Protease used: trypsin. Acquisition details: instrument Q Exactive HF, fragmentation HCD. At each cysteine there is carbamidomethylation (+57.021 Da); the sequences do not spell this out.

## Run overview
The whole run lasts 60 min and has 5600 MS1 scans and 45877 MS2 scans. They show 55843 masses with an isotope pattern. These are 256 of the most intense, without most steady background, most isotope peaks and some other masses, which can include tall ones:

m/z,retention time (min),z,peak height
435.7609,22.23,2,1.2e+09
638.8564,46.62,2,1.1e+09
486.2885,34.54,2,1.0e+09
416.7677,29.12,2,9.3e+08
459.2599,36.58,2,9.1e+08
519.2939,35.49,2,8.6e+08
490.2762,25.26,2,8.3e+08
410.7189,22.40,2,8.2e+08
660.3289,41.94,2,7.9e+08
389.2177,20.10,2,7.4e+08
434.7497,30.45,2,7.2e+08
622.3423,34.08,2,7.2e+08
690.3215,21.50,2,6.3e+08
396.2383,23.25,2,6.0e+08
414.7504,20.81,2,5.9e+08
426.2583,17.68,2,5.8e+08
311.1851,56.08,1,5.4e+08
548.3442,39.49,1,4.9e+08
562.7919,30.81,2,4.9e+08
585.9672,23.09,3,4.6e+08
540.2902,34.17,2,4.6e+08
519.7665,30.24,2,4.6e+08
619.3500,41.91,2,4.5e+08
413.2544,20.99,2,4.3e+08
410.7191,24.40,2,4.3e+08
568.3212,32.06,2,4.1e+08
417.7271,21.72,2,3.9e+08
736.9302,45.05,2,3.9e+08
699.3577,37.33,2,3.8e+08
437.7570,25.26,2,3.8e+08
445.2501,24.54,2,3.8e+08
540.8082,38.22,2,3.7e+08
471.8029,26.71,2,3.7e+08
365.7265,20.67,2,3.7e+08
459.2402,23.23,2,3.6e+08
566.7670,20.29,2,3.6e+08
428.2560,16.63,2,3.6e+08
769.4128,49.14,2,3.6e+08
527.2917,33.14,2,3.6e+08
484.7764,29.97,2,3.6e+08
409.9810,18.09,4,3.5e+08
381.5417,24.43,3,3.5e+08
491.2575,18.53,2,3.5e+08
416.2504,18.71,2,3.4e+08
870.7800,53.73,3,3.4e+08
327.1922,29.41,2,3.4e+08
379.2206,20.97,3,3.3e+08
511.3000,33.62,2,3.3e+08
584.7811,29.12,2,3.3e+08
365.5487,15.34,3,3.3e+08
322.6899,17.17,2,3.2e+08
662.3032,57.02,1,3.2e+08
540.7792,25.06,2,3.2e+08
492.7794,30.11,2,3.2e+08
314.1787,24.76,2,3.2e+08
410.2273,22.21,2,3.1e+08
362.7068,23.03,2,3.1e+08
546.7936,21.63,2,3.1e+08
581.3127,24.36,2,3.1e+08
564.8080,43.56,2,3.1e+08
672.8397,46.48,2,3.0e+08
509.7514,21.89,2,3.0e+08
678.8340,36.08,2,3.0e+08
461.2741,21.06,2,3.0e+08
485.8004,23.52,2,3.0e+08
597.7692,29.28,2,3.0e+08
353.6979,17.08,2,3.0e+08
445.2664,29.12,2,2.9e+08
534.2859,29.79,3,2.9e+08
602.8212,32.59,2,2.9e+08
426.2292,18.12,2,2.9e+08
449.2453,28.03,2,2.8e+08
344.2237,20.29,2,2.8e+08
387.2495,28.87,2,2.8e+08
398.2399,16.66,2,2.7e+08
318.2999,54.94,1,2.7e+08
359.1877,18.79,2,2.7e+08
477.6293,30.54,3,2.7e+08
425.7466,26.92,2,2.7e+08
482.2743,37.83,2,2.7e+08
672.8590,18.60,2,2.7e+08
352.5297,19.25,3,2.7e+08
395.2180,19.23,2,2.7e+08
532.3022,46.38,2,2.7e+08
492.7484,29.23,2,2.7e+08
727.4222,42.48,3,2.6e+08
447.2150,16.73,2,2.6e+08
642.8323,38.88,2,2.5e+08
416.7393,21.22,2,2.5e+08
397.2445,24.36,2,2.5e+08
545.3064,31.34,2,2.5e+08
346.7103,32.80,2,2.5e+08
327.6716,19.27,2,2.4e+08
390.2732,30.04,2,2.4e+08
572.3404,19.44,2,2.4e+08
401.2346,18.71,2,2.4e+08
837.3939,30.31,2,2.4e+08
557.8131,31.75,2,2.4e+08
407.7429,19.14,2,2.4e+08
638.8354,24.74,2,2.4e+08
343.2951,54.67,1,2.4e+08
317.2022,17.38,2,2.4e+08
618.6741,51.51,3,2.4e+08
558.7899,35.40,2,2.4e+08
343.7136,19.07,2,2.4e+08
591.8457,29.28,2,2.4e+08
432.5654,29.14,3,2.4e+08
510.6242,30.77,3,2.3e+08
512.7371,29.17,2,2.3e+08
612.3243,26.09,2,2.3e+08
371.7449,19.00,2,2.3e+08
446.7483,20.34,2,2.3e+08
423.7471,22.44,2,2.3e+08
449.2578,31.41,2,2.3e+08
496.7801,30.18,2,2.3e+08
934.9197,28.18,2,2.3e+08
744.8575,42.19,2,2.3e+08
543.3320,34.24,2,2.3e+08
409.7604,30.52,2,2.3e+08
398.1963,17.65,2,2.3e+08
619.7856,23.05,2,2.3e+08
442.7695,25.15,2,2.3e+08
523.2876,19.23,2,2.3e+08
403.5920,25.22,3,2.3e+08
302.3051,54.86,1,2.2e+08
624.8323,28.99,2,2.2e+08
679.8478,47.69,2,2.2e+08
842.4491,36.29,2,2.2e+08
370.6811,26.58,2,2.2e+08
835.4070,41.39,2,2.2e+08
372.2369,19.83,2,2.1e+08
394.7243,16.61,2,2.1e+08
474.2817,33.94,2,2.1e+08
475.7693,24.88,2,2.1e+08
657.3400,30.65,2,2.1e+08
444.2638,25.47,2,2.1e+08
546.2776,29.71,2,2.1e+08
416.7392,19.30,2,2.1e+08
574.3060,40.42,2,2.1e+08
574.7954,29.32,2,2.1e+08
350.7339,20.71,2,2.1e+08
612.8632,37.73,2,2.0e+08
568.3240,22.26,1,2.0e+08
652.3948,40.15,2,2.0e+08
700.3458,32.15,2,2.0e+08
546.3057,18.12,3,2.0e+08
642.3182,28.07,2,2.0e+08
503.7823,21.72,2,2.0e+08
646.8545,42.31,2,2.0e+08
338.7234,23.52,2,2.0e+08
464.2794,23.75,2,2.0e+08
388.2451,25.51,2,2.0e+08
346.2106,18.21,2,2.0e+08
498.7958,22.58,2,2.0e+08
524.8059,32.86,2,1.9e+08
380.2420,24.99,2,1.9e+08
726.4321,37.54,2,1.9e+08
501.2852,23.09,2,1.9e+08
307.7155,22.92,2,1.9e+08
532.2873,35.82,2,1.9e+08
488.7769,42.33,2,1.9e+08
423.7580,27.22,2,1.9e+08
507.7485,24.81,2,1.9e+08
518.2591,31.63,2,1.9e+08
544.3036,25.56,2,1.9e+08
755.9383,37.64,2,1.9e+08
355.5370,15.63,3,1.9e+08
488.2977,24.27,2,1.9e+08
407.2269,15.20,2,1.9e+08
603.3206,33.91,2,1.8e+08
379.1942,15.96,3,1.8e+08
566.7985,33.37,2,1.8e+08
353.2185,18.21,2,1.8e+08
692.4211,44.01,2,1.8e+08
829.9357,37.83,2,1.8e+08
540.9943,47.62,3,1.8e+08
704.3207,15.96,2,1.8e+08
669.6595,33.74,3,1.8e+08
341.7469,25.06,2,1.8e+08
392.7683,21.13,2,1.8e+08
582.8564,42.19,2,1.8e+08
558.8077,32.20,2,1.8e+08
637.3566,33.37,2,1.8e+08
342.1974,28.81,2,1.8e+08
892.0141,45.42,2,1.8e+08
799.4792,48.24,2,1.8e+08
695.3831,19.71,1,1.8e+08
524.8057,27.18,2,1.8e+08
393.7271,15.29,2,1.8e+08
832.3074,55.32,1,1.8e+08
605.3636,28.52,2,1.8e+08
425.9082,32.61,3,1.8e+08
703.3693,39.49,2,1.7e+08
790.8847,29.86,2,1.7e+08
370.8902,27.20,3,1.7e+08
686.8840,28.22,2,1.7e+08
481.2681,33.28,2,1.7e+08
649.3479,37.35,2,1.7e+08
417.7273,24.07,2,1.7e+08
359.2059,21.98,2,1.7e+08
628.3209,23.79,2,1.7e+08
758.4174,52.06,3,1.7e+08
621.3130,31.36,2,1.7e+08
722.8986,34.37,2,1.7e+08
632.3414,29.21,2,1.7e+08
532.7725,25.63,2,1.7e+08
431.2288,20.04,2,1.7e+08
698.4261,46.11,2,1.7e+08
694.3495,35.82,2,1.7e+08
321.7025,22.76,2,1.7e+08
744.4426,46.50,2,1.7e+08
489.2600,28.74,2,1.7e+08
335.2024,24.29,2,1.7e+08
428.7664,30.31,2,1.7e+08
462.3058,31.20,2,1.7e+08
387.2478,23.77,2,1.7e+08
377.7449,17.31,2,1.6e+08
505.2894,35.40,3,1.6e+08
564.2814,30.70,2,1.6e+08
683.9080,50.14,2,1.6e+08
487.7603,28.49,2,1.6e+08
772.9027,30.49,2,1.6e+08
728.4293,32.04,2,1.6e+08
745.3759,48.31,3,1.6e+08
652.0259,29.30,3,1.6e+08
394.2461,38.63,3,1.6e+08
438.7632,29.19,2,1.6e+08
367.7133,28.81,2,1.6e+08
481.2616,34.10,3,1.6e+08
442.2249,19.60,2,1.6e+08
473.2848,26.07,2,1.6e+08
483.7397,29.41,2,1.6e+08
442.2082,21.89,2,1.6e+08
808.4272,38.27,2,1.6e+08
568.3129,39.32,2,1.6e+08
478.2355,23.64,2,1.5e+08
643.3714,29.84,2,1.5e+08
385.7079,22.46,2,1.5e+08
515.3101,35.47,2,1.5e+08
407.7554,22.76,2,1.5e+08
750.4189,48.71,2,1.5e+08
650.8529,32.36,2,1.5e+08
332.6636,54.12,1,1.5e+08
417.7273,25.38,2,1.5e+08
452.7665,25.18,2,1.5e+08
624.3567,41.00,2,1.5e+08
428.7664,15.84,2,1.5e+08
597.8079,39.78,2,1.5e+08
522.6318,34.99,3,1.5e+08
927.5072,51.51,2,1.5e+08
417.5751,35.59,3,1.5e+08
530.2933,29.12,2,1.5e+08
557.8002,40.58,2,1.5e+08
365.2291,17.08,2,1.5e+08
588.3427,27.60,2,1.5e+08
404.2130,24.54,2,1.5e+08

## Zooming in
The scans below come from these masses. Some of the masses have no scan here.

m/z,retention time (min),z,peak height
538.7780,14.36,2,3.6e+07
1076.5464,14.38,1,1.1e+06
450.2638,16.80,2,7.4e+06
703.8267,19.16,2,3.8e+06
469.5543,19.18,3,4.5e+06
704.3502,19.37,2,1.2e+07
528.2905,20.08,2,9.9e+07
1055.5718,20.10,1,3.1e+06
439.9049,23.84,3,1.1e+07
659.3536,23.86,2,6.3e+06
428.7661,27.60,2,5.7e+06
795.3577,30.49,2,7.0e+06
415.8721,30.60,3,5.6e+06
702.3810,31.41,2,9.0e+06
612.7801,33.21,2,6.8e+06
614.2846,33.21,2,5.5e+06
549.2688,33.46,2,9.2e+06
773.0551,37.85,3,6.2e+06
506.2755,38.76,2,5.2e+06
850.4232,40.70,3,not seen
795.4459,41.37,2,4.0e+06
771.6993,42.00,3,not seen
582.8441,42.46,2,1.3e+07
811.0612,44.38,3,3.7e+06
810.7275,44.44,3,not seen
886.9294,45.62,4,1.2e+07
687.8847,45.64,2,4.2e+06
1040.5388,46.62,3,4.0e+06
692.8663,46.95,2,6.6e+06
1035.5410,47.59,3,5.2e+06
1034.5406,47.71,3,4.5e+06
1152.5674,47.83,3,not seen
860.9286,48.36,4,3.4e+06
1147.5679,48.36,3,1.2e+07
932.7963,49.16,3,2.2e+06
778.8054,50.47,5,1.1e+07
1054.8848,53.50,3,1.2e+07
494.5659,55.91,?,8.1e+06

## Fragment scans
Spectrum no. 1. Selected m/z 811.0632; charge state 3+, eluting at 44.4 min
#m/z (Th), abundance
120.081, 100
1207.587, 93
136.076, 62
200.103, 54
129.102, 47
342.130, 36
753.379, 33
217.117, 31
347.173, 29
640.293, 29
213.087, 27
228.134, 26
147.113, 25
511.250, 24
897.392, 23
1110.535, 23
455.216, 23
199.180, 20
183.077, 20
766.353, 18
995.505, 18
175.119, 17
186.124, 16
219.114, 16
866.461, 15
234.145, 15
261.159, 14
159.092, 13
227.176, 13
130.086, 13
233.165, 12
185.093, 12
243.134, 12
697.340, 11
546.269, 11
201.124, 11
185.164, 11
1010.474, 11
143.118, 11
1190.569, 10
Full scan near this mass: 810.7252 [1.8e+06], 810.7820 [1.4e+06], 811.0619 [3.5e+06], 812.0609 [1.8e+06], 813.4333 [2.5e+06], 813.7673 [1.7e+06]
Peptide: AQFAQYGMINVPDELLENYSK selected as M+1, probability 0.98
Peak identities: 120.081 is immonium F | 129.102 is y1-H2O | 130.086 is y1-NH3 | 136.076 is immonium Y | 147.113 is y1 | 183.077 is b2-NH3 | 185.093 is PD-CO internal | 199.180 is LL-CO internal | 200.103 is b2 | 213.087 is PD internal | 217.117 is y2-NH3 | 219.114 is FA internal | 227.176 is LL internal | 228.134 is IN internal | 234.145 is y2 | 243.134 is EL internal | 342.130 is PDE internal | 347.173 is b3 | 455.216 is PDEL internal | 511.250 is y4 | 546.269 is b5 | 640.293 is y5 | 697.340 is PDELLE internal | 753.379 is y6 | 766.353 is b7 | 866.461 is y7 | 897.392 is b8 | 995.505 is y8 | 1010.474 is b9 | 1110.535 is y9 | 1190.569 is y10-NH3 | 1207.587 is y10

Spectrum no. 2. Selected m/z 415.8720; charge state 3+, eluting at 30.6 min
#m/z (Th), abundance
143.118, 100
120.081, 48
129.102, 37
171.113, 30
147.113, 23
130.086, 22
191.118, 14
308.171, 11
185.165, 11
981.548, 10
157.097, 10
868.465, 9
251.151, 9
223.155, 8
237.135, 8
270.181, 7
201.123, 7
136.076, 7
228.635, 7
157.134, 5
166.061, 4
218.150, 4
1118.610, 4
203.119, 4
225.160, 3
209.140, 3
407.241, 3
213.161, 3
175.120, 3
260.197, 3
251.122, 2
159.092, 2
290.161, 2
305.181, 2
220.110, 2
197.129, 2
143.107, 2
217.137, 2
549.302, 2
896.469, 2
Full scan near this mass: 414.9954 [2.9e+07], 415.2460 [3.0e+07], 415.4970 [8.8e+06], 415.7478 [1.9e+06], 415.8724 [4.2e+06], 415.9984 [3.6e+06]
Peptide: unknown

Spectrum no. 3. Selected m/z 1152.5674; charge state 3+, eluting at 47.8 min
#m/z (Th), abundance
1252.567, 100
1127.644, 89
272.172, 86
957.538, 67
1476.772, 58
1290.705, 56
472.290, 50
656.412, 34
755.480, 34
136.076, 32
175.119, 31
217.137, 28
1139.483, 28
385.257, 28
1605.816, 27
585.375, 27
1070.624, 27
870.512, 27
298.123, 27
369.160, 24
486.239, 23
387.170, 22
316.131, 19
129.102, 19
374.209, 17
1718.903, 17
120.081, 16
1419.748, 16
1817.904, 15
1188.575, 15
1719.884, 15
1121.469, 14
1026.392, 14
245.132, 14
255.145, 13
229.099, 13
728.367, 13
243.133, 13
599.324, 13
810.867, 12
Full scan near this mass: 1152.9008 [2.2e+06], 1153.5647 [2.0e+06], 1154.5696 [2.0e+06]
Peptide: SFM(+15.99)YNEHTILPMSAVLEGEYGLSDVALSIPR, probability 0.99
Peak identities: 120.081 is immonium F | 136.076 is immonium Y | 175.119 is y1 | 243.133 is LE internal | 255.145 is y2-NH3 | 272.172 is y2 | 298.123 is PMS-H2O internal | 316.131 is PMS internal | 385.257 is y3 | 387.170 is PMSA internal | 472.290 is y4 | 486.239 is PMSAV internal | 585.375 is y5 | 599.324 is PMSAVL internal | 656.412 is y6 | 755.480 is y7 | 810.867 is b14-H2O++ | 870.512 is y8 | 957.538 is y9 | 1026.392 is b8 | 1070.624 is y10 | 1121.469 is b9-H2O | 1127.644 is y11 | 1139.483 is b9 | 1188.575 is b10-CH4SO | 1252.567 is b10 | 1290.705 is y12 | 1419.748 is y13 | 1476.772 is y14 | 1605.816 is y15 | 1718.903 is y16

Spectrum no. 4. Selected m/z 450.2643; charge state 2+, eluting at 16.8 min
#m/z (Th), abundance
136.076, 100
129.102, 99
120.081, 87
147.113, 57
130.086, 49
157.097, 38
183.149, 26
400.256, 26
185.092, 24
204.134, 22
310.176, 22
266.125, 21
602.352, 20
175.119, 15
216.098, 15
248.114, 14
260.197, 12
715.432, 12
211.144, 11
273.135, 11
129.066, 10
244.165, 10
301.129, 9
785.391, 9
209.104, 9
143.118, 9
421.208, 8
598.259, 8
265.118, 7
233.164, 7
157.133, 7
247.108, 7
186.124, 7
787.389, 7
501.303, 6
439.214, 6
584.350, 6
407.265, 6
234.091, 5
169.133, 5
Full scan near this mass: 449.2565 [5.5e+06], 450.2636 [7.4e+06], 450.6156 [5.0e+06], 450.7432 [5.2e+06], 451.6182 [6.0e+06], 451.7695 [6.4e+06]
Peptide: SPITTPVGK, probability 0.99
Peak identities: 129.102 is y1-H2O | 130.086 is y1-NH3 | 147.113 is y1 | 157.097 is a2 | 185.092 is b2 | 186.124 is y2-H2O | 204.134 is y2 | 400.256 is y4 | 501.303 is y5 | 602.352 is y6 | 715.432 is y7

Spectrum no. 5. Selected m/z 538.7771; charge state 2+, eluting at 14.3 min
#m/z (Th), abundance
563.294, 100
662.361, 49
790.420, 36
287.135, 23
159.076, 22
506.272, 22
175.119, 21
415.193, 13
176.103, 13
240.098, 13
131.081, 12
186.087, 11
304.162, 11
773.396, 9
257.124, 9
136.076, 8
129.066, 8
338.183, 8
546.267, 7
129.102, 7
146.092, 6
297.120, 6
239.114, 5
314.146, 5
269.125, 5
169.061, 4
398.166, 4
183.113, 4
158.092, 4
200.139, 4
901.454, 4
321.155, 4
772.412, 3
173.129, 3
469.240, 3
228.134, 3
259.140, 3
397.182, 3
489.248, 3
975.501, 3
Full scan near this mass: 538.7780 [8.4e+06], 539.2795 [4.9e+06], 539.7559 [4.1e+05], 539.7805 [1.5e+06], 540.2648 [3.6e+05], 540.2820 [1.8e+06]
Peptide: TGQQVGPAYR, probability 0.99
Peak identities: 131.081 is a2 | 136.076 is immonium Y | 158.092 is y1-NH3 | 159.076 is b2 | 175.119 is y1 | 186.087 is GQ internal | 200.139 is QV-CO internal | 228.134 is QV internal | 257.124 is QQ internal | 259.140 is a3 | 269.125 is b3-H2O | 287.135 is b3 | 314.146 is GQQ internal | 321.155 is y2-NH3 | 338.183 is y2 | 397.182 is b4-H2O | 398.166 is b4-NH3 | 415.193 is b4 | 489.248 is y4-NH3 | 506.272 is y4 | 546.267 is y5-NH3 | 563.294 is y5 | 662.361 is y6 | 773.396 is y7-NH3 | 790.420 is y7 | 901.454 is y8-NH3 | 975.501 is y9

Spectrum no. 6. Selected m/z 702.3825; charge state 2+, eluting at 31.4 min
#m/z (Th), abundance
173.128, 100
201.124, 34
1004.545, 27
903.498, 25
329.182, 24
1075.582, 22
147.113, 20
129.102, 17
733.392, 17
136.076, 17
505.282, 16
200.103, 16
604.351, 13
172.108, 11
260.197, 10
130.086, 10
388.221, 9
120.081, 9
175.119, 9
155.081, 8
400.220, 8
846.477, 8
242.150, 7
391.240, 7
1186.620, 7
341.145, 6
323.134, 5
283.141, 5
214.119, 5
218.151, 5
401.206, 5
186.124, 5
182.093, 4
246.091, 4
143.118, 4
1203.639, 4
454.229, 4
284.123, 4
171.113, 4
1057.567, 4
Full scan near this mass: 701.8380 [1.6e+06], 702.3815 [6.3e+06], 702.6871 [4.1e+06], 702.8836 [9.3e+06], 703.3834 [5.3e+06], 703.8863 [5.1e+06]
Peptide: SLQATGLEVNMIK, probability 0.99
Peak identities: 129.102 is y1-H2O | 130.086 is y1-NH3 | 143.118 is GL-CO internal | 147.113 is y1 | 171.113 is GL internal | 172.108 is QA-CO internal | 173.128 is a2 | 186.124 is VN-CO internal | 200.103 is QA internal | 201.124 is b2 | 214.119 is VN internal | 242.150 is LQ internal | 246.091 is NM internal | 260.197 is y2 | 329.182 is b3 | 391.240 is y3 | 400.220 is b4 | 401.206 is TGLE internal | 505.282 is y4 | 604.351 is y5 | 733.392 is y6 | 846.477 is y7 | 903.498 is y8 | 1004.545 is y9 | 1057.567 is y10-H2O | 1075.582 is y10 | 1186.620 is y11-NH3 | 1203.639 is y11

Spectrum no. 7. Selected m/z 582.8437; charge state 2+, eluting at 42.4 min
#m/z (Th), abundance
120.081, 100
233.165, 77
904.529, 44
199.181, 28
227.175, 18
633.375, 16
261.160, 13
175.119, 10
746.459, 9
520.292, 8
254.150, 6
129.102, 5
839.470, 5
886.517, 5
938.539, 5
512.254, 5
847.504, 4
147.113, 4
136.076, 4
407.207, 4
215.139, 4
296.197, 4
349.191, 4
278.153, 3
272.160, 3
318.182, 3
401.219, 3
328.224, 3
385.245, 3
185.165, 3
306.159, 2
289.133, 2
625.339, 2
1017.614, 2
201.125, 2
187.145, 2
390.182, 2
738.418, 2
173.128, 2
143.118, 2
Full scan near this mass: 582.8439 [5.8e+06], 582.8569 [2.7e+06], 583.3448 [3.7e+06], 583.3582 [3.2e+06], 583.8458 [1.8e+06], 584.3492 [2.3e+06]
Peptide: FIGTILLTMR, probability 0.99
Peak identities: 120.081 is immonium F | 175.119 is y1 | 187.145 is TI-CO internal | 199.181 is IL-CO internal | 215.139 is TI internal | 227.175 is IL internal | 233.165 is a2 | 254.150 is IGT-H2O internal | 261.160 is b2 | 272.160 is IGT internal | 289.133 is y2-NH3 | 306.159 is y2 | 318.182 is b3 | 328.224 is TIL internal | 385.245 is IGTI internal | 390.182 is y3-NH3 | 401.219 is b4-H2O | 407.207 is y3 | 520.292 is y4 | 633.375 is y5 | 746.459 is y6 | 847.504 is y7 | 886.517 is y8-H2O | 904.529 is y8 | 1017.614 is y9

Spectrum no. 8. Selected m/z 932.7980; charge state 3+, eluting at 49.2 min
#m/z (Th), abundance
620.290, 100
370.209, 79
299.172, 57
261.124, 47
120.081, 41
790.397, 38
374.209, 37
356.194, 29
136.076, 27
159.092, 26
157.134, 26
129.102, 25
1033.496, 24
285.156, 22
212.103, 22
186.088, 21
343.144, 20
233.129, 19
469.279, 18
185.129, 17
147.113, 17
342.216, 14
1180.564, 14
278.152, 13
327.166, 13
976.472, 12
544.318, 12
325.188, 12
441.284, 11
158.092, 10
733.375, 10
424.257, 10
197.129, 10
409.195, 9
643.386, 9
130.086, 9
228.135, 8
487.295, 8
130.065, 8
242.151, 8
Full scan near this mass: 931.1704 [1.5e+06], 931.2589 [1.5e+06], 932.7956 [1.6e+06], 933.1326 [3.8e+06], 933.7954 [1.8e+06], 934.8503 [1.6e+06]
Peptide: AINAVPYIIGVTNCEFGWGLPNMMK selected as M+1, probability 0.98
Peak identities: 120.081 is immonium F | 129.102 is y1-H2O | 130.086 is y1-NH3 | 136.076 is immonium Y | 147.113 is y1 | 157.134 is a2 | 158.092 is NA-CO internal | 159.092 is immonium W | 185.129 is b2 | 186.088 is NA internal | 197.129 is VP internal | 212.103 is PN internal | 228.135 is IN internal | 261.124 is y2-NH3 | 278.152 is y2 | 285.156 is NAV internal | 299.172 is b3 | 325.188 is LPN internal | 342.216 is a4 | 343.144 is PNM internal | 370.209 is b4 | 374.209 is PYI internal | 409.195 is y3 | 441.284 is a5 | 469.279 is b5 | 487.295 is PYII internal | 544.318 is PYIIG internal | 620.290 is y5 | 643.386 is PYIIGV internal | 733.375 is y6 | 790.397 is y7 | 976.472 is y8 | 1033.496 is y9 | 1180.564 is y10

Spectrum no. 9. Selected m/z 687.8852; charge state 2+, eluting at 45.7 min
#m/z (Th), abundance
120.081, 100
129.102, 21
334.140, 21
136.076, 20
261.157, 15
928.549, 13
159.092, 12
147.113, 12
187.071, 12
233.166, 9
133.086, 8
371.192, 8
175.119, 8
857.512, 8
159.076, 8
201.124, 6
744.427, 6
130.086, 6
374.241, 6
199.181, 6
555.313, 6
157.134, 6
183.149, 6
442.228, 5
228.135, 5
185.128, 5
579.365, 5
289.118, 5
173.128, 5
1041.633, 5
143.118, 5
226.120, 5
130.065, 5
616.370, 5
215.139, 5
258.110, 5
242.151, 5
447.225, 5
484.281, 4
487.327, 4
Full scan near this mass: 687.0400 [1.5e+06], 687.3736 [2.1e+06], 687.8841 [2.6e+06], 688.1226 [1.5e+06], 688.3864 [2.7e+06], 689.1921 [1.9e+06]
Peptide: DAFLAIQELINK, probability 0.99
Peak identities: 120.081 is immonium F | 129.102 is y1-H2O | 130.086 is y1-NH3 | 147.113 is y1 | 157.134 is LA-CO internal | 159.076 is a2 | 185.128 is LA internal | 187.071 is b2 | 228.135 is IN internal | 242.151 is IQ internal | 258.110 is QE internal | 261.157 is y2 | 334.140 is b3 | 371.192 is IQE internal | 374.241 is y3 | 442.228 is AIQE internal | 447.225 is b4 | 484.281 is IQEL internal | 487.327 is y4 | 616.370 is y5 | 744.427 is y6 | 857.512 is y7 | 928.549 is y8 | 1041.633 is y9

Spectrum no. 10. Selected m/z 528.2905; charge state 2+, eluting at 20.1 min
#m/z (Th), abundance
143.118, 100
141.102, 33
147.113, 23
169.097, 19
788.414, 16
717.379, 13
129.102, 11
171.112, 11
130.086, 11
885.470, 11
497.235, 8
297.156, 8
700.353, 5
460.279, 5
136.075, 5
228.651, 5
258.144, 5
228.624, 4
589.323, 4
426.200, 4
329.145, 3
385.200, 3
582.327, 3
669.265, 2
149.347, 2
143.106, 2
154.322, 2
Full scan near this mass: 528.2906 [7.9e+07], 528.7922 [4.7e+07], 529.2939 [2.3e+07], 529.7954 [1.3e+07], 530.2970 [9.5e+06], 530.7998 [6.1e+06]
Peptide: GIPAQEALEK, probability 0.98
Peak identities: 129.102 is y1-H2O | 130.086 is y1-NH3 | 141.102 is PA-CO internal | 143.118 is a2 | 147.113 is y1 | 169.097 is PA internal | 171.112 is b2 | 258.144 is y2-H2O | 297.156 is PAQ internal | 329.145 is AQE internal | 426.200 is PAQE internal | 460.279 is y4 | 497.235 is PAQEA internal | 589.323 is y5 | 700.353 is y6-NH3 | 717.379 is y6 | 788.414 is y7 | 885.470 is y8

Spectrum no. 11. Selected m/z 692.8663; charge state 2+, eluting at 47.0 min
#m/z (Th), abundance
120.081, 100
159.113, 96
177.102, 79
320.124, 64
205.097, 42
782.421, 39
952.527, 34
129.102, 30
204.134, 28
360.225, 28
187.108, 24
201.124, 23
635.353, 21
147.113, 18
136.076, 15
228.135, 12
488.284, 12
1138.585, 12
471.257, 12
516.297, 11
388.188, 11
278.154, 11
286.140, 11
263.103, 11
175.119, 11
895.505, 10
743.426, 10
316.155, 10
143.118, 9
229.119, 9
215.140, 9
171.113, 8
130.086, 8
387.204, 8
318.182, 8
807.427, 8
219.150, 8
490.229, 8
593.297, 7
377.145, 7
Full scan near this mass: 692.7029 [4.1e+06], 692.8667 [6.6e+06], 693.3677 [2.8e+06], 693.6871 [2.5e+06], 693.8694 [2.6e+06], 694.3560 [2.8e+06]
Peptide: GFDLGIFFQGVGK, probability 0.99
Peak identities: 120.081 is immonium F | 129.102 is y1-H2O | 130.086 is y1-NH3 | 143.118 is LG-CO internal | 147.113 is y1 | 171.113 is LG internal | 177.102 is a2 | 187.108 is y2-NH3 | 201.124 is DL-CO internal | 204.134 is y2 | 205.097 is b2 | 229.119 is DL internal | 263.103 is FD internal | 286.140 is DLG internal | 318.182 is y6++ | 320.124 is b3 | 360.225 is y4 | 471.257 is y5-NH3 | 488.284 is y5 | 490.229 is b5 | 635.353 is y6 | 782.421 is y7 | 895.505 is y8 | 952.527 is y9

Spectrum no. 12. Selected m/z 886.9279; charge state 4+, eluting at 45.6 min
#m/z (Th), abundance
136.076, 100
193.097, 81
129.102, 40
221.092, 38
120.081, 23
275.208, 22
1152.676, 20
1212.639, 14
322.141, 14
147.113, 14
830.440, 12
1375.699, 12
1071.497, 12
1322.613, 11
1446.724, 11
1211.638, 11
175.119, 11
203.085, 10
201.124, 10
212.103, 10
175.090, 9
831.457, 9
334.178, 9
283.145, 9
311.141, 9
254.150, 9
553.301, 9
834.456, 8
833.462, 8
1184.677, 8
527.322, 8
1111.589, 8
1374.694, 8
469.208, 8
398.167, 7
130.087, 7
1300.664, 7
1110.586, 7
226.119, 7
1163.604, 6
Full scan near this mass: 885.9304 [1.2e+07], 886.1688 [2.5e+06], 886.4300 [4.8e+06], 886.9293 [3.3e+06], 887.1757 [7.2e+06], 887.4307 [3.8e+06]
Peptide: GYLSAYFVTDTEKMECVMEHPYILIYDKK selected as M+1, probability 0.60; alternatively something else, probability 0.40
Peak identities: 120.081 is immonium F | 129.102 is y1-H2O | 130.087 is y1-NH3 | 136.076 is immonium Y | 147.113 is y1 | 193.097 is a2 | 201.124 is LS internal | 203.085 is b2-H2O | 221.092 is b2 | 275.208 is y2 | 283.145 is YF-CO internal | 311.141 is YF internal | 322.141 is SAY internal | 334.178 is b3 | 469.208 is SAYF internal | 553.301 is y4 | 1152.676 is y9

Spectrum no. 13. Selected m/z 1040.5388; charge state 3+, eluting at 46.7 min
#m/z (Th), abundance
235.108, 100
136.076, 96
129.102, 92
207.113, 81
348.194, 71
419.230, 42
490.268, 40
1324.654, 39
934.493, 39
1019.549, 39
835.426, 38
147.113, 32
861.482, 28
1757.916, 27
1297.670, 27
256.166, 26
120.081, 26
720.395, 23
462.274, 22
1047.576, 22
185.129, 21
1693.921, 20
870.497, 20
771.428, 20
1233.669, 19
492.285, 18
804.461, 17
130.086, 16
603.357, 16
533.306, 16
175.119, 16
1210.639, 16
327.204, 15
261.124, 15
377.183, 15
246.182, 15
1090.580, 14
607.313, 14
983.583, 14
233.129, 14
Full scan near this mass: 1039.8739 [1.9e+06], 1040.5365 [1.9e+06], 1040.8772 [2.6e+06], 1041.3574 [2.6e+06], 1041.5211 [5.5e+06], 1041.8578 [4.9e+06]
Peptide: AYLAALETLDN(+0.98)GKPYSISYLVDLDM(+15.99)VVK selected as M+1, probability 0.60; alternatively AYLAALETLDNGKPYSISYLVDLDM(+15.99)VVK selected as M+2, probability 0.25
A deamidated peptide is hard to tell from a heavier isotope of the unmodified one.
Peak identities under the best match: 129.102 is y1-H2O | 130.086 is y1-NH3 | 136.076 is immonium Y | 147.113 is y1 | 185.129 is LA internal | 207.113 is a2 | 233.129 is PY-CO internal | 235.108 is b2 | 246.182 is y2 | 256.166 is LAA internal | 261.124 is PY internal | 348.194 is b3 | 419.230 is b4 | 462.274 is a5 | 490.268 is b5 | 492.285 is y4 | 603.357 is b6 | 607.313 is y5 | 720.395 is y6 | 771.428 is y7-CH4SO | 835.426 is y7 | 870.497 is y8-CH4SO | 934.493 is y8 | 983.583 is y9-CH4SO | 1047.576 is y9 | 1210.639 is y10 | 1233.669 is y11-CH4SO | 1297.670 is y11 | 1757.916 is y15

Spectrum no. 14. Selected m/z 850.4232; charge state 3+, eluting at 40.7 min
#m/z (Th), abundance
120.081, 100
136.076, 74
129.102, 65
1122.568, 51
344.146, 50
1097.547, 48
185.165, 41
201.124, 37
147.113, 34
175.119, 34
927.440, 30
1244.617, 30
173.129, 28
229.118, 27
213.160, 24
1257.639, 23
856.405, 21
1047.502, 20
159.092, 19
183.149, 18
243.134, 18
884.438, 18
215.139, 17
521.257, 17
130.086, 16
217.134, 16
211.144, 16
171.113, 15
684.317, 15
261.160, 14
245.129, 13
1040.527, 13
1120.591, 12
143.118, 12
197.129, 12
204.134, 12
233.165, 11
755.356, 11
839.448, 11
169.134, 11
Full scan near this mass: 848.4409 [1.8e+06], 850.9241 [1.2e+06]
Peptide: KVYVIGSCGFDSIPADMGVLYTR selected as M+1, probability 0.60; alternatively something else, probability 0.40
Peak identities: 120.081 is immonium F | 136.076 is immonium Y | 175.119 is y1 | 211.144 is b2-NH3 | 839.448 is y7 | 1122.568 is y10

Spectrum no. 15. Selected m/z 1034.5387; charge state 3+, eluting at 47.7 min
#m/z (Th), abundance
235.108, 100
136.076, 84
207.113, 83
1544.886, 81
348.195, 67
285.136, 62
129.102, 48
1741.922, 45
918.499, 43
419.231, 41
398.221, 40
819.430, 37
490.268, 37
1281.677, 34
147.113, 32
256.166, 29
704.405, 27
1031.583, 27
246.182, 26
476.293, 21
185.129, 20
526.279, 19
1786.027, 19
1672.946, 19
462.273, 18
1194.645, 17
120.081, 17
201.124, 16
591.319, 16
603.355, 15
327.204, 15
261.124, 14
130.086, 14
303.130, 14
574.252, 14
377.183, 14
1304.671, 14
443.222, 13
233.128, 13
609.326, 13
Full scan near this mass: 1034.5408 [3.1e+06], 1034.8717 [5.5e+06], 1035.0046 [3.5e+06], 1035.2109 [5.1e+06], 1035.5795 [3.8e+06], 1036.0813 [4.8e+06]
Peptide: AYLAALETLDNGKPYSISYLVDLDMVVK, probability 0.99
Peak identities: 129.102 is y1-H2O | 130.086 is y1-NH3 | 136.076 is immonium Y | 147.113 is y1 | 185.129 is LA internal | 201.124 is SI internal | 207.113 is a2 | 233.128 is PY-CO internal | 235.108 is b2 | 246.182 is y2 | 256.166 is LAA internal | 261.124 is PY internal | 348.195 is b3 | 419.231 is b4 | 462.273 is a5 | 476.293 is y4 | 490.268 is b5 | 591.319 is y5 | 603.355 is b6 | 704.405 is y6 | 819.430 is y7 | 918.499 is y8 | 1031.583 is y9 | 1194.645 is y10 | 1281.677 is y11 | 1304.671 is b24-H2O++ | 1741.922 is y15

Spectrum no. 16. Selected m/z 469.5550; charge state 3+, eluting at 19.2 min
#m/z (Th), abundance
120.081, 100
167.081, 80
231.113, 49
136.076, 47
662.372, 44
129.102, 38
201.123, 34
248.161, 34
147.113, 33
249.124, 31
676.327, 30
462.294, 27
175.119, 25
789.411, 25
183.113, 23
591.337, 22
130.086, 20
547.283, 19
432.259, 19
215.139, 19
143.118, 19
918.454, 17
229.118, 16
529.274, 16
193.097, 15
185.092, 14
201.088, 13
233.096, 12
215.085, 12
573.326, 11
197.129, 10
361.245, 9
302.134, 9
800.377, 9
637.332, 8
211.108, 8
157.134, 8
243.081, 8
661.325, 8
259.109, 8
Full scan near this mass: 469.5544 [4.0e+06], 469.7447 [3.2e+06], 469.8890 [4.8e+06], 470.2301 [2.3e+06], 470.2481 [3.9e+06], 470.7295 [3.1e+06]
Peptide: EMEVELEDERK, probability 0.99
Peak identities: 129.102 is y1-H2O | 130.086 is y1-NH3 | 147.113 is y1 | 233.096 is a2 | 243.081 is b2-H2O | 432.259 is y3 | 529.274 is y4-H2O | 547.283 is y4 | 676.327 is y5 | 789.411 is y6 | 918.454 is y7
Apparently also in the isolation window: EFAETITK [z=2] - 248.161 is y2 | 361.245 is y3 | 462.294 is y4 | 591.337 is y5 | 662.372 is y6

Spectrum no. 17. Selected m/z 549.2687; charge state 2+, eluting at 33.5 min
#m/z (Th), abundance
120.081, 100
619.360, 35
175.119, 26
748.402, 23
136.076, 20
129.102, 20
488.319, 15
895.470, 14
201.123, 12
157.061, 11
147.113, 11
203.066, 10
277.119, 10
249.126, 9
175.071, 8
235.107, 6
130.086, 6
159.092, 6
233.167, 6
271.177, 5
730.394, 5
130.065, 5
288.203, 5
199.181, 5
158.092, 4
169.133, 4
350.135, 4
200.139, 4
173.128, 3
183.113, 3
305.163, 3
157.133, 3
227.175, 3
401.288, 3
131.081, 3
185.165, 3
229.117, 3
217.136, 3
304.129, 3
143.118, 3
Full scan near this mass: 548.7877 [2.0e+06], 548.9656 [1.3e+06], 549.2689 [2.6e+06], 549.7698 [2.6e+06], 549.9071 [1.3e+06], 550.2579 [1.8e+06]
Peptide: SDFEMSILR, probability 0.99
Peak identities: 120.081 is immonium F | 158.092 is y1-NH3 | 173.128 is SI-CO internal | 175.071 is a2 | 175.119 is y1 | 183.113 is SI-H2O internal | 199.181 is IL-CO internal | 201.123 is SI internal | 203.066 is b2 | 227.175 is IL internal | 271.177 is y2-NH3 | 277.119 is FE internal | 288.203 is y2 | 350.135 is b3 | 401.288 is y3 | 488.319 is y4 | 619.360 is y5 | 730.394 is y6-H2O | 748.402 is y6 | 895.470 is y7

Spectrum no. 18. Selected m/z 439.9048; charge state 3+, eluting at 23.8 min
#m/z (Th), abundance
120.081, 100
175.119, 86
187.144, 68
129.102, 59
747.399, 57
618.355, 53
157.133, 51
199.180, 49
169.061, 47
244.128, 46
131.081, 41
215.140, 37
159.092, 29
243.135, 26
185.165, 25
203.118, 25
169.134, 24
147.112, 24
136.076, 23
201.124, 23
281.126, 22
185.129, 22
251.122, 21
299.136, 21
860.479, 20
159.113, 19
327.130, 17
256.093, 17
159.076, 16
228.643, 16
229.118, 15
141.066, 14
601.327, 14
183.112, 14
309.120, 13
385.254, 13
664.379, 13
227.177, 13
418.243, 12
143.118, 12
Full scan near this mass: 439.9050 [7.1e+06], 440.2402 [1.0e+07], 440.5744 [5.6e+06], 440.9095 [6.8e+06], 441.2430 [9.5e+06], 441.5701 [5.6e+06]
Peptide: EGSAIIESLKDR, probability 0.90
Peak identities: 159.076 is a2 | 169.061 is b2-H2O | 175.119 is y1 | 256.093 is b3-H2O | 327.130 is b4-H2O | 418.243 is y3 | 601.327 is y5-NH3 | 618.355 is y5 | 747.399 is y6 | 860.479 is y7

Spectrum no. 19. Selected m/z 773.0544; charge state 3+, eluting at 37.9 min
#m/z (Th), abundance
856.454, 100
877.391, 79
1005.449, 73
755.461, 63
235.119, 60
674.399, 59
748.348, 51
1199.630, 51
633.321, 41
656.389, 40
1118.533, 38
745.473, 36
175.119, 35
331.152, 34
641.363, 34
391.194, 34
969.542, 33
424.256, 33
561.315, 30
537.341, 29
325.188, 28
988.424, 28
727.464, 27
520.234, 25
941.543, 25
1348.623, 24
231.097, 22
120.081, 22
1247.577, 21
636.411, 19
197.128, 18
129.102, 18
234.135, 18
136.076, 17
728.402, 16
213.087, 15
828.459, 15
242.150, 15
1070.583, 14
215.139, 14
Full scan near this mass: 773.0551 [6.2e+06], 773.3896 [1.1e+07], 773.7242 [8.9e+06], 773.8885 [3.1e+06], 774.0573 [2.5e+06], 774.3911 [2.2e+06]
Peptide: IRELESQITELQEDLESER, probability 0.99
Peak identities: 175.119 is y1 | 197.128 is IT-H2O internal | 213.087 is TE-H2O internal | 215.139 is IT internal | 231.097 is TE internal | 242.150 is QI internal | 391.194 is y3 | 520.234 is y4 | 633.321 is y5 | 641.363 is b5 | 748.348 is y6 | 828.459 is a7 | 856.454 is b7 | 877.391 is y7 | 941.543 is a8 | 969.542 is b8 | 988.424 is y8-NH3 | 1005.449 is y8 | 1070.583 is b9 | 1118.533 is y9 | 1199.630 is b10 | 1247.577 is y10 | 1348.623 is y11

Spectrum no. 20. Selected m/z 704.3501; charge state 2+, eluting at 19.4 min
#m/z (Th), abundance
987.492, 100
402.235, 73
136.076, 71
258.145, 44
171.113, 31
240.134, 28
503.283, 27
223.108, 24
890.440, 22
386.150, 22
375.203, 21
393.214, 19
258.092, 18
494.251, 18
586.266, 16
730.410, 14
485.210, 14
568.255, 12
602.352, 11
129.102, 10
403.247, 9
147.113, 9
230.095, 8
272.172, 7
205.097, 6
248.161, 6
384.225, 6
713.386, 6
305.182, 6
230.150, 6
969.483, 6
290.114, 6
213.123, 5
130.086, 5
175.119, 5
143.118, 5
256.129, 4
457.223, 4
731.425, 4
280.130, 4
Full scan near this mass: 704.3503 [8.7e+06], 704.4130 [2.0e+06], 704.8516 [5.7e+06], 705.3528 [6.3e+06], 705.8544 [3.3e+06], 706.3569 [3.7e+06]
Peptide: LGSYPCQVTPGTK, probability 0.99
Peak identities: 129.102 is y1-H2O | 130.086 is y1-NH3 | 136.076 is immonium Y | 143.118 is a2 | 147.113 is y1 | 171.113 is b2 | 230.095 is PC-CO internal | 230.150 is a3 | 240.134 is b3-H2O | 248.161 is y2 | 256.129 is TPG internal | 258.092 is PC internal | 258.145 is b3 | 305.182 is y3 | 384.225 is y4-H2O | 386.150 is PCQ internal | 402.235 is y4 | 494.251 is y9++ | 503.283 is y5 | 586.266 is PCQVT internal | 602.352 is y6 | 713.386 is y7-NH3 | 730.410 is y7 | 890.440 is y8 | 969.483 is y9-H2O | 987.492 is y9

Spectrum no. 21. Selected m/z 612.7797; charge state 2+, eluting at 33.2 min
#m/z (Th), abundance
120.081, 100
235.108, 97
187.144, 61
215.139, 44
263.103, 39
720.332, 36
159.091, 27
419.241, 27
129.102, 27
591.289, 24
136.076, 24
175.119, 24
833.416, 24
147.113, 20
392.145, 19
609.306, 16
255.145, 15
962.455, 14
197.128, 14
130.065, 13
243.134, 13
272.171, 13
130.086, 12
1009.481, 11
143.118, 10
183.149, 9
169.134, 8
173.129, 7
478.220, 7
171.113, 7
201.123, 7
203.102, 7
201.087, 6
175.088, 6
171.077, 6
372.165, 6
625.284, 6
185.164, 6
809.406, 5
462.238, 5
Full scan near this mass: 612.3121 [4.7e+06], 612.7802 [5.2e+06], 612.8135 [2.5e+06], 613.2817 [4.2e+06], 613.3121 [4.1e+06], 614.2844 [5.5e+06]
Peptide: DFEIEGDFPR, probability 0.99
Peak identities: 120.081 is immonium F | 175.119 is y1 | 215.139 is EI-CO internal | 235.108 is a2 | 243.134 is EI internal | 255.145 is y2-NH3 | 263.103 is b2 | 272.171 is y2 | 392.145 is b3 | 419.241 is y3 | 591.289 is y5 | 720.332 is y6 | 833.416 is y7 | 962.455 is y8

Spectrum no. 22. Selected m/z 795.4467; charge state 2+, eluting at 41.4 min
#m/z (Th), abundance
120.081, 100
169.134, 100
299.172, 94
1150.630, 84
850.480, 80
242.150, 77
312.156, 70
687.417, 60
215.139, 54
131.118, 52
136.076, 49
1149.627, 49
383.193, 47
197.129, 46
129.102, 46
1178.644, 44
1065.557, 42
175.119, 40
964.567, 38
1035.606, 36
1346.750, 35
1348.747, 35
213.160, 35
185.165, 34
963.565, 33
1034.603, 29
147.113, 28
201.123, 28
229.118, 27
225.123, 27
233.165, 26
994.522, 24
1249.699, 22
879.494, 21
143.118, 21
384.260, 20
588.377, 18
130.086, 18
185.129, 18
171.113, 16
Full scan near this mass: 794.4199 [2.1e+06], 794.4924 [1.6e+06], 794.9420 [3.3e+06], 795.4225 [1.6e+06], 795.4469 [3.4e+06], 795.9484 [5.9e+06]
Peptide: ELPVDALYGIQTLR selected as M+2, probability 0.90
Peak identities: 136.076 is immonium Y | 175.119 is y1 | 215.139 is a2 | 225.123 is b2-H2O | 299.172 is GIQ internal | 312.156 is PVD internal | 383.193 is PVDA internal | 687.417 is y6 | 850.480 is y7 | 963.565 is y8 | 964.567 is y8 13C | 1034.603 is y9 | 1035.606 is y9 13C | 1149.627 is y10 | 1150.630 is y10 13C

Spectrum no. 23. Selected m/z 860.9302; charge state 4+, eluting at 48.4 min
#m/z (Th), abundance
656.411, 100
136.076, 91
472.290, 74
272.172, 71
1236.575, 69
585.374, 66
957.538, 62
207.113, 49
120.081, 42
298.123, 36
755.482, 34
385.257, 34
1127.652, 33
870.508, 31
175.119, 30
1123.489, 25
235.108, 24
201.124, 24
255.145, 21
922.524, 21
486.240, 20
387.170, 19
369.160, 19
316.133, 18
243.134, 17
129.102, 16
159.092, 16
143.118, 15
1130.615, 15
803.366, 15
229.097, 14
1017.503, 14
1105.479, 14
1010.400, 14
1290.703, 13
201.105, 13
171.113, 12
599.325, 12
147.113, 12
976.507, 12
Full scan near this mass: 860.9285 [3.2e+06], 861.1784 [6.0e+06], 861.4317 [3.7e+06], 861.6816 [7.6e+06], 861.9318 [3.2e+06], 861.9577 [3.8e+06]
Peptide: SFMYNEHTILPMSAVLEGEYGLSDVALSIPR selected as M+1, probability 0.99
Peak identities: 120.081 is immonium F | 136.076 is immonium Y | 143.118 is AV-CO internal | 171.113 is AV internal | 175.119 is y1 | 201.124 is LS internal | 207.113 is a2 | 235.108 is b2 | 243.134 is LE internal | 255.145 is y2-NH3 | 272.172 is y2 | 298.123 is PMS-H2O internal | 316.133 is PMS internal | 385.257 is y3 | 387.170 is PMSA internal | 472.290 is y4 | 486.240 is PMSAV internal | 585.374 is y5 | 599.325 is PMSAVL internal | 656.411 is y6 | 755.482 is y7 | 803.366 is b14-NH3++ | 870.508 is y8 | 957.538 is y9 | 1010.400 is b8 | 1105.479 is b9-H2O | 1123.489 is b9 | 1127.652 is y11 | 1236.575 is b10 | 1290.703 is y12

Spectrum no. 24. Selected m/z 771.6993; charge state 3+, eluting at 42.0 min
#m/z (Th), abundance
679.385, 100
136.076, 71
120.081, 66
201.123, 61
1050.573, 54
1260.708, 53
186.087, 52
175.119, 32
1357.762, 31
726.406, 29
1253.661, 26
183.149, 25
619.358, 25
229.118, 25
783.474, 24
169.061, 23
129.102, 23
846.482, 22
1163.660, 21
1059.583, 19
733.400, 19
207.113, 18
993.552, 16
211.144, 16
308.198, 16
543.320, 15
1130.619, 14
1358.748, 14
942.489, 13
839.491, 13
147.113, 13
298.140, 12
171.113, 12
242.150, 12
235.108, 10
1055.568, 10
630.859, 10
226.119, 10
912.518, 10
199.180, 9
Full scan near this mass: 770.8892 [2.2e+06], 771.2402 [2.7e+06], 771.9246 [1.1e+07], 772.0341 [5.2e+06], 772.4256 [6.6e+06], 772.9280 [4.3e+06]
Peptide: DLSFDSYMTPTTDLPLGHFR, probability 0.90
Peak identities: 120.081 is immonium F | 136.076 is immonium Y | 175.119 is y1 | 201.123 is a2 | 229.118 is b2 | 298.140 is b3-H2O | 726.406 is y6 | 839.491 is y7 | 1055.568 is y9 | 1253.661 is y11
Apparently also in the isolation window: GQPPLGFLNPALYR [z=2] - 186.087 is b2 | 619.358 is y5 | 733.400 is y6 | 846.482 is y7 | 993.552 is y8 | 1050.573 is y9 | 1163.660 is y10 | 1260.708 is y11 | 1357.762 is y12

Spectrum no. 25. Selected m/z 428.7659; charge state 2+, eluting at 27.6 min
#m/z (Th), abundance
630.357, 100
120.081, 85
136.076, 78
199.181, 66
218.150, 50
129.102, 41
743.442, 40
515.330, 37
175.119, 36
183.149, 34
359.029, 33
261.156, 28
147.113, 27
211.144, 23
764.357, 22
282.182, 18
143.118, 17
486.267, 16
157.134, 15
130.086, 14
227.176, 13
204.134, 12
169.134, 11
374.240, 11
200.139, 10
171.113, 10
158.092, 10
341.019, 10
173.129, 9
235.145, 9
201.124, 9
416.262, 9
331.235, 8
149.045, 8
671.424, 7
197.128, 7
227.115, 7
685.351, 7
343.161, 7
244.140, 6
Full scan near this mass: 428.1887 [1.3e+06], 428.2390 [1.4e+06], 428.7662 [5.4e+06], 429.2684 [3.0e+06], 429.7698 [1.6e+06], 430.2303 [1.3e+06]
Peptide: LLDVQLR, probability 0.90
Peak identities: 158.092 is y1-NH3 | 175.119 is y1 | 199.181 is a2 | 227.176 is b2 | 343.161 is DVQ internal | 416.262 is y3 | 515.330 is y4 | 630.357 is y5 | 743.442 is y6

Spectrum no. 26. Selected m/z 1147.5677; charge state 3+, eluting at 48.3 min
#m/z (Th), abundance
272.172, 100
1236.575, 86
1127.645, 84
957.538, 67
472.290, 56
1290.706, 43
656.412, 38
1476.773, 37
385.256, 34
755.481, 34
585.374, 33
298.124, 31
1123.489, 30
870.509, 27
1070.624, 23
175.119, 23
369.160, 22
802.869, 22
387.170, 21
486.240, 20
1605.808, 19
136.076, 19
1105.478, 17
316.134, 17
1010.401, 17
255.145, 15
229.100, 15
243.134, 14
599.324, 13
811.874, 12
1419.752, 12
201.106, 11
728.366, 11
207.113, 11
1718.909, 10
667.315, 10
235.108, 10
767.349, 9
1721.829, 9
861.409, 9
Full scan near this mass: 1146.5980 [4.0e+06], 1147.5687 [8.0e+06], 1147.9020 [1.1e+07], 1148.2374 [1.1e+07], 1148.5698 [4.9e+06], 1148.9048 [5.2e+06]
Peptide: SFMYNEHTILPMSAVLEGEYGLSDVALSIPR selected as M+1, probability 0.99
Peak identities: 136.076 is immonium Y | 175.119 is y1 | 201.106 is PM-CO internal | 207.113 is a2 | 229.100 is PM internal | 235.108 is b2 | 243.134 is LE internal | 255.145 is y2-NH3 | 272.172 is y2 | 298.124 is PMS-H2O internal | 316.134 is PMS internal | 385.256 is y3 | 387.170 is PMSA internal | 472.290 is y4 | 486.240 is PMSAV internal | 585.374 is y5 | 599.324 is PMSAVL internal | 656.412 is y6 | 667.315 is b11++ | 755.481 is y7 | 767.349 is b13-H2O++ | 802.869 is b14-H2O++ | 811.874 is b14++ | 861.409 is b15++ | 870.509 is y8 | 957.538 is y9 | 1010.401 is b8 | 1070.624 is y10 | 1105.478 is b9-H2O | 1123.489 is b9 | 1127.645 is y11 | 1236.575 is b10 | 1290.706 is y12 | 1419.752 is y13 | 1476.773 is y14 | 1605.808 is y15 | 1718.909 is y16

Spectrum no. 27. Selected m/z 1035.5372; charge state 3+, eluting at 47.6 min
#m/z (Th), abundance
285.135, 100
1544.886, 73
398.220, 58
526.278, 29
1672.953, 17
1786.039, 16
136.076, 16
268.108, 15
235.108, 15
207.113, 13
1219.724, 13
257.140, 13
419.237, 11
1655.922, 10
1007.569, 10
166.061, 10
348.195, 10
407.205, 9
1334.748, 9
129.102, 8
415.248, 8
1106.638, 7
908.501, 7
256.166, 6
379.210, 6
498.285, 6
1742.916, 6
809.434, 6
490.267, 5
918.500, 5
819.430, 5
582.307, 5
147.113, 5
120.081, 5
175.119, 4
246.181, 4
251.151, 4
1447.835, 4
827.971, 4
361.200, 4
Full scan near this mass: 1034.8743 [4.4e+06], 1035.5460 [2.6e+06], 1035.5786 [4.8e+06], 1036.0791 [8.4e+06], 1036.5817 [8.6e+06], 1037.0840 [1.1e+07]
Peptide: AYLAALETLDN(+0.98)GKPYSISYLVDLDMVVK selected as M+2, probability 0.90
Peak identities: 129.102 is y1-H2O | 136.076 is immonium Y | 147.113 is y1 | 207.113 is a2 | 235.108 is b2 | 246.181 is y2 | 348.195 is b3 | 490.267 is b5 | 819.430 is y7 | 918.500 is y8

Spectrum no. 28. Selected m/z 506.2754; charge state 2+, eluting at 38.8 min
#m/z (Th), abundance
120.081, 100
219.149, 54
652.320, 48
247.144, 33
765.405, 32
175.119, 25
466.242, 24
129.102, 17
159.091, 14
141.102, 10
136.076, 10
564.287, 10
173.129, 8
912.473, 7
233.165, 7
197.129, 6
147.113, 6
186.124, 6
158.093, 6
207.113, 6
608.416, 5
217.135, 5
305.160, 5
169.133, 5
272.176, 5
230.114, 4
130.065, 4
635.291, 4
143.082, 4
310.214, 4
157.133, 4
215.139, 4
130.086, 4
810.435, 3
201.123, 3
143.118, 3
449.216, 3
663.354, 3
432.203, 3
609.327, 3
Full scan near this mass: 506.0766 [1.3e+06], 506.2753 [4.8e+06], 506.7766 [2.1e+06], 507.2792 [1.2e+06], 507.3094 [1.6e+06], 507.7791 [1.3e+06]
Peptide: VFIWGSFR, probability 0.99
Peak identities: 120.081 is immonium F | 158.093 is y1-NH3 | 159.091 is immonium W | 175.119 is y1 | 219.149 is a2 | 247.144 is b2 | 305.160 is y2-NH3 | 449.216 is y4-NH3 | 466.242 is y4 | 635.291 is y5-NH3 | 652.320 is y5 | 765.405 is y6 | 912.473 is y7

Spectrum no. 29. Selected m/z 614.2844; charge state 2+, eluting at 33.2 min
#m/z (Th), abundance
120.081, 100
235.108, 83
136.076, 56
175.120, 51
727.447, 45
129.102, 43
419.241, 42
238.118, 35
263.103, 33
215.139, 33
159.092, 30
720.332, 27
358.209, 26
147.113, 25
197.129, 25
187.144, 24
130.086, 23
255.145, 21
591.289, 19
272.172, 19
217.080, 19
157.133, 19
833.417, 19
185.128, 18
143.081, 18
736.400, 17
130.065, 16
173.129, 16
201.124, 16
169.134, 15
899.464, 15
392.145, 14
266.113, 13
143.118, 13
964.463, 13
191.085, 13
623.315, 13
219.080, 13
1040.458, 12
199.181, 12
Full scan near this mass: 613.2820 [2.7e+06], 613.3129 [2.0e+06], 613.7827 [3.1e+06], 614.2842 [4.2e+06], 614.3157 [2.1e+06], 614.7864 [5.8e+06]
Peptide: DFEIEGDFPR selected as M+3, probability 0.99
Peak identities: 120.081 is immonium F | 175.120 is y1 | 235.108 is a2 | 255.145 is y2-NH3 | 263.103 is b2 | 272.172 is y2 | 392.145 is b3 | 419.241 is y3 | 591.289 is y5 | 720.332 is y6 | 833.417 is y7

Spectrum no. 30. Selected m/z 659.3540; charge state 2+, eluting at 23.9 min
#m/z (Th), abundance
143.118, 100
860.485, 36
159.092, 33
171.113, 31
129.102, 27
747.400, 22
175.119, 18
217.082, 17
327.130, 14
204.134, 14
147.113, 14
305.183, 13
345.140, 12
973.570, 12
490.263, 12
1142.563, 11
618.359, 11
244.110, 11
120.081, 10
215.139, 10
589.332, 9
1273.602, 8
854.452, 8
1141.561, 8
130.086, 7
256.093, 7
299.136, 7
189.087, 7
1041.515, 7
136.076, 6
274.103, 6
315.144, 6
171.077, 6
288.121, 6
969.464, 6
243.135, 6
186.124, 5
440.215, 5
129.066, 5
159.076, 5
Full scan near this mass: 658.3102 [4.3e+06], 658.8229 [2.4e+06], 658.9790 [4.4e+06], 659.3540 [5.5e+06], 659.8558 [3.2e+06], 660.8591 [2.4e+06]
The same neutral mass as scan 18, at another charge and at about the same time. Shared peaks include that scan's y1, y5, y6 and y7.
Peptide: EGSAIIESLKDR, probability 0.99
Peak identities: 159.076 is a2 | 175.119 is y1 | 256.093 is b3-H2O | 274.103 is b3 | 327.130 is b4-H2O | 345.140 is b4 | 440.215 is b5-H2O | 618.359 is y5 | 747.400 is y6 | 860.485 is y7 | 973.570 is y8

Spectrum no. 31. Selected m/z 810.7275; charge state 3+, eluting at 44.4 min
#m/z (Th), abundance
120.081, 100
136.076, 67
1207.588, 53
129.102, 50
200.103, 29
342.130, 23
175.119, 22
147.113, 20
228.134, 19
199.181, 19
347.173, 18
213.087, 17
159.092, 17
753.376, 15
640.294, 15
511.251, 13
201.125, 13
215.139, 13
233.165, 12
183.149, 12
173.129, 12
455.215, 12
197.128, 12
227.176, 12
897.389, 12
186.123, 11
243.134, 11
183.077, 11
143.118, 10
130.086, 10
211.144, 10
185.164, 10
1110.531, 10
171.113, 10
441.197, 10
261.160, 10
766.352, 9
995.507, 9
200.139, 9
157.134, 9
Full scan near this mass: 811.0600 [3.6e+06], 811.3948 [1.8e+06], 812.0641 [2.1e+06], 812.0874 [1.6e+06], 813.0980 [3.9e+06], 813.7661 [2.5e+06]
Peptide: AQFAQYGMINVPDELLENYSK, probability 0.99
Peak identities: 120.081 is immonium F | 129.102 is y1-H2O | 130.086 is y1-NH3 | 136.076 is immonium Y | 147.113 is y1 | 183.077 is b2-NH3 | 197.128 is VP internal | 199.181 is LL-CO internal | 200.103 is b2 | 200.139 is IN-CO internal | 213.087 is PD internal | 215.139 is EL-CO internal | 227.176 is LL internal | 228.134 is IN internal | 243.134 is EL internal | 342.130 is PDE internal | 347.173 is b3 | 441.197 is VPDE internal | 455.215 is PDEL internal | 511.251 is y4 | 640.294 is y5 | 753.376 is y6 | 766.352 is b7 | 897.389 is b8 | 995.507 is y8 | 1110.531 is y9 | 1207.588 is y10

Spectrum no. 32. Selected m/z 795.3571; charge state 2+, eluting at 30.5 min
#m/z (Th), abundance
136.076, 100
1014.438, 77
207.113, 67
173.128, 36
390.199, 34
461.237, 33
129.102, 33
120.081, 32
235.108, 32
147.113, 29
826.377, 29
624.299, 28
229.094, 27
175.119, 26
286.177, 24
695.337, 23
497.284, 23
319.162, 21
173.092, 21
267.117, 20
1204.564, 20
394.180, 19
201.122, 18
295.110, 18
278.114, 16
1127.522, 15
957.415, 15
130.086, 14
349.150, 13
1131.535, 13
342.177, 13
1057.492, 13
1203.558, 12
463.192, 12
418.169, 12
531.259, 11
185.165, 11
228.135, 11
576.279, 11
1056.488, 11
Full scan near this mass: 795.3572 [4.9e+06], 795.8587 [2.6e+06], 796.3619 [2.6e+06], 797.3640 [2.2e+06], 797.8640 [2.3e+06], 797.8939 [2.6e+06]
Peptide: AYNNLGMMAYAAGDK, probability 0.99
Peak identities: 129.102 is y1-H2O | 130.086 is y1-NH3 | 136.076 is immonium Y | 147.113 is y1 | 207.113 is a2 | 228.135 is NL internal | 229.094 is NN internal | 235.108 is b2 | 278.114 is YN internal | 319.162 is y3 | 342.177 is NNL internal | 349.150 is b3 | 390.199 is y4 | 461.237 is y5 | 463.192 is b4 | 576.279 is b5 | 624.299 is y6 | 695.337 is y7 | 826.377 is y8 | 957.415 is y9 | 1014.438 is y10 | 1127.522 is y11

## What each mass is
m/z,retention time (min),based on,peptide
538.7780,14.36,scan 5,TGQQVGPAYR
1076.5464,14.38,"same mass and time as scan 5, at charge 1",TGQQVGPAYR
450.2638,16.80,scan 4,SPITTPVGK
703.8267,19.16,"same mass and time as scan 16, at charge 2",EMEVELEDERK
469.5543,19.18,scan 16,EMEVELEDERK
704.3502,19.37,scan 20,LGSYPCQVTPGTK
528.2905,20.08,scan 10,GIPAQEALEK
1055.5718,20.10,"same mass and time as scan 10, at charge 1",GIPAQEALEK
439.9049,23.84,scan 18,EGSAIIESLKDR
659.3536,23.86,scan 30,EGSAIIESLKDR
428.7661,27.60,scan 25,LLDVQLR
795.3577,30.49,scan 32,AYNNLGMMAYAAGDK
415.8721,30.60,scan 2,not assigned
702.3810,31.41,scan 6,SLQATGLEVNMIK
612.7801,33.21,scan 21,DFEIEGDFPR
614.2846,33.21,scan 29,DFEIEGDFPR selected as M+3
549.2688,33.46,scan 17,SDFEMSILR
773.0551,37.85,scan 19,IRELESQITELQEDLESER
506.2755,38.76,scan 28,VFIWGSFR
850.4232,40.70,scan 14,KVYVIGSCGFDSIPADMGVLYTR selected as M+1 (uncertain)
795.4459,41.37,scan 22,ELPVDALYGIQTLR selected as M+2
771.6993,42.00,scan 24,DLSFDSYMTPTTDLPLGHFR
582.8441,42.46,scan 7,FIGTILLTMR
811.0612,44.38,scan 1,AQFAQYGMINVPDELLENYSK selected as M+1
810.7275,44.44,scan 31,AQFAQYGMINVPDELLENYSK
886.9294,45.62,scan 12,GYLSAYFVTDTEKMECVMEHPYILIYDKK selected as M+1 (uncertain)
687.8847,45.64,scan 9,DAFLAIQELINK
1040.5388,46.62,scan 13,AYLAALETLDN(+0.98)GKPYSISYLVDLDM(+15.99)VVK selected as M+1 (uncertain)
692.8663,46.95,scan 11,GFDLGIFFQGVGK
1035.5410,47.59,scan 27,AYLAALETLDN(+0.98)GKPYSISYLVDLDMVVK selected as M+2
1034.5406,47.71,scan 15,AYLAALETLDNGKPYSISYLVDLDMVVK
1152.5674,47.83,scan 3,SFM(+15.99)YNEHTILPMSAVLEGEYGLSDVALSIPR
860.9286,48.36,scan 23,SFMYNEHTILPMSAVLEGEYGLSDVALSIPR selected as M+1
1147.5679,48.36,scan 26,SFMYNEHTILPMSAVLEGEYGLSDVALSIPR selected as M+1
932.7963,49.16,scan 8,AINAVPYIIGVTNCEFGWGLPNMMK selected as M+1
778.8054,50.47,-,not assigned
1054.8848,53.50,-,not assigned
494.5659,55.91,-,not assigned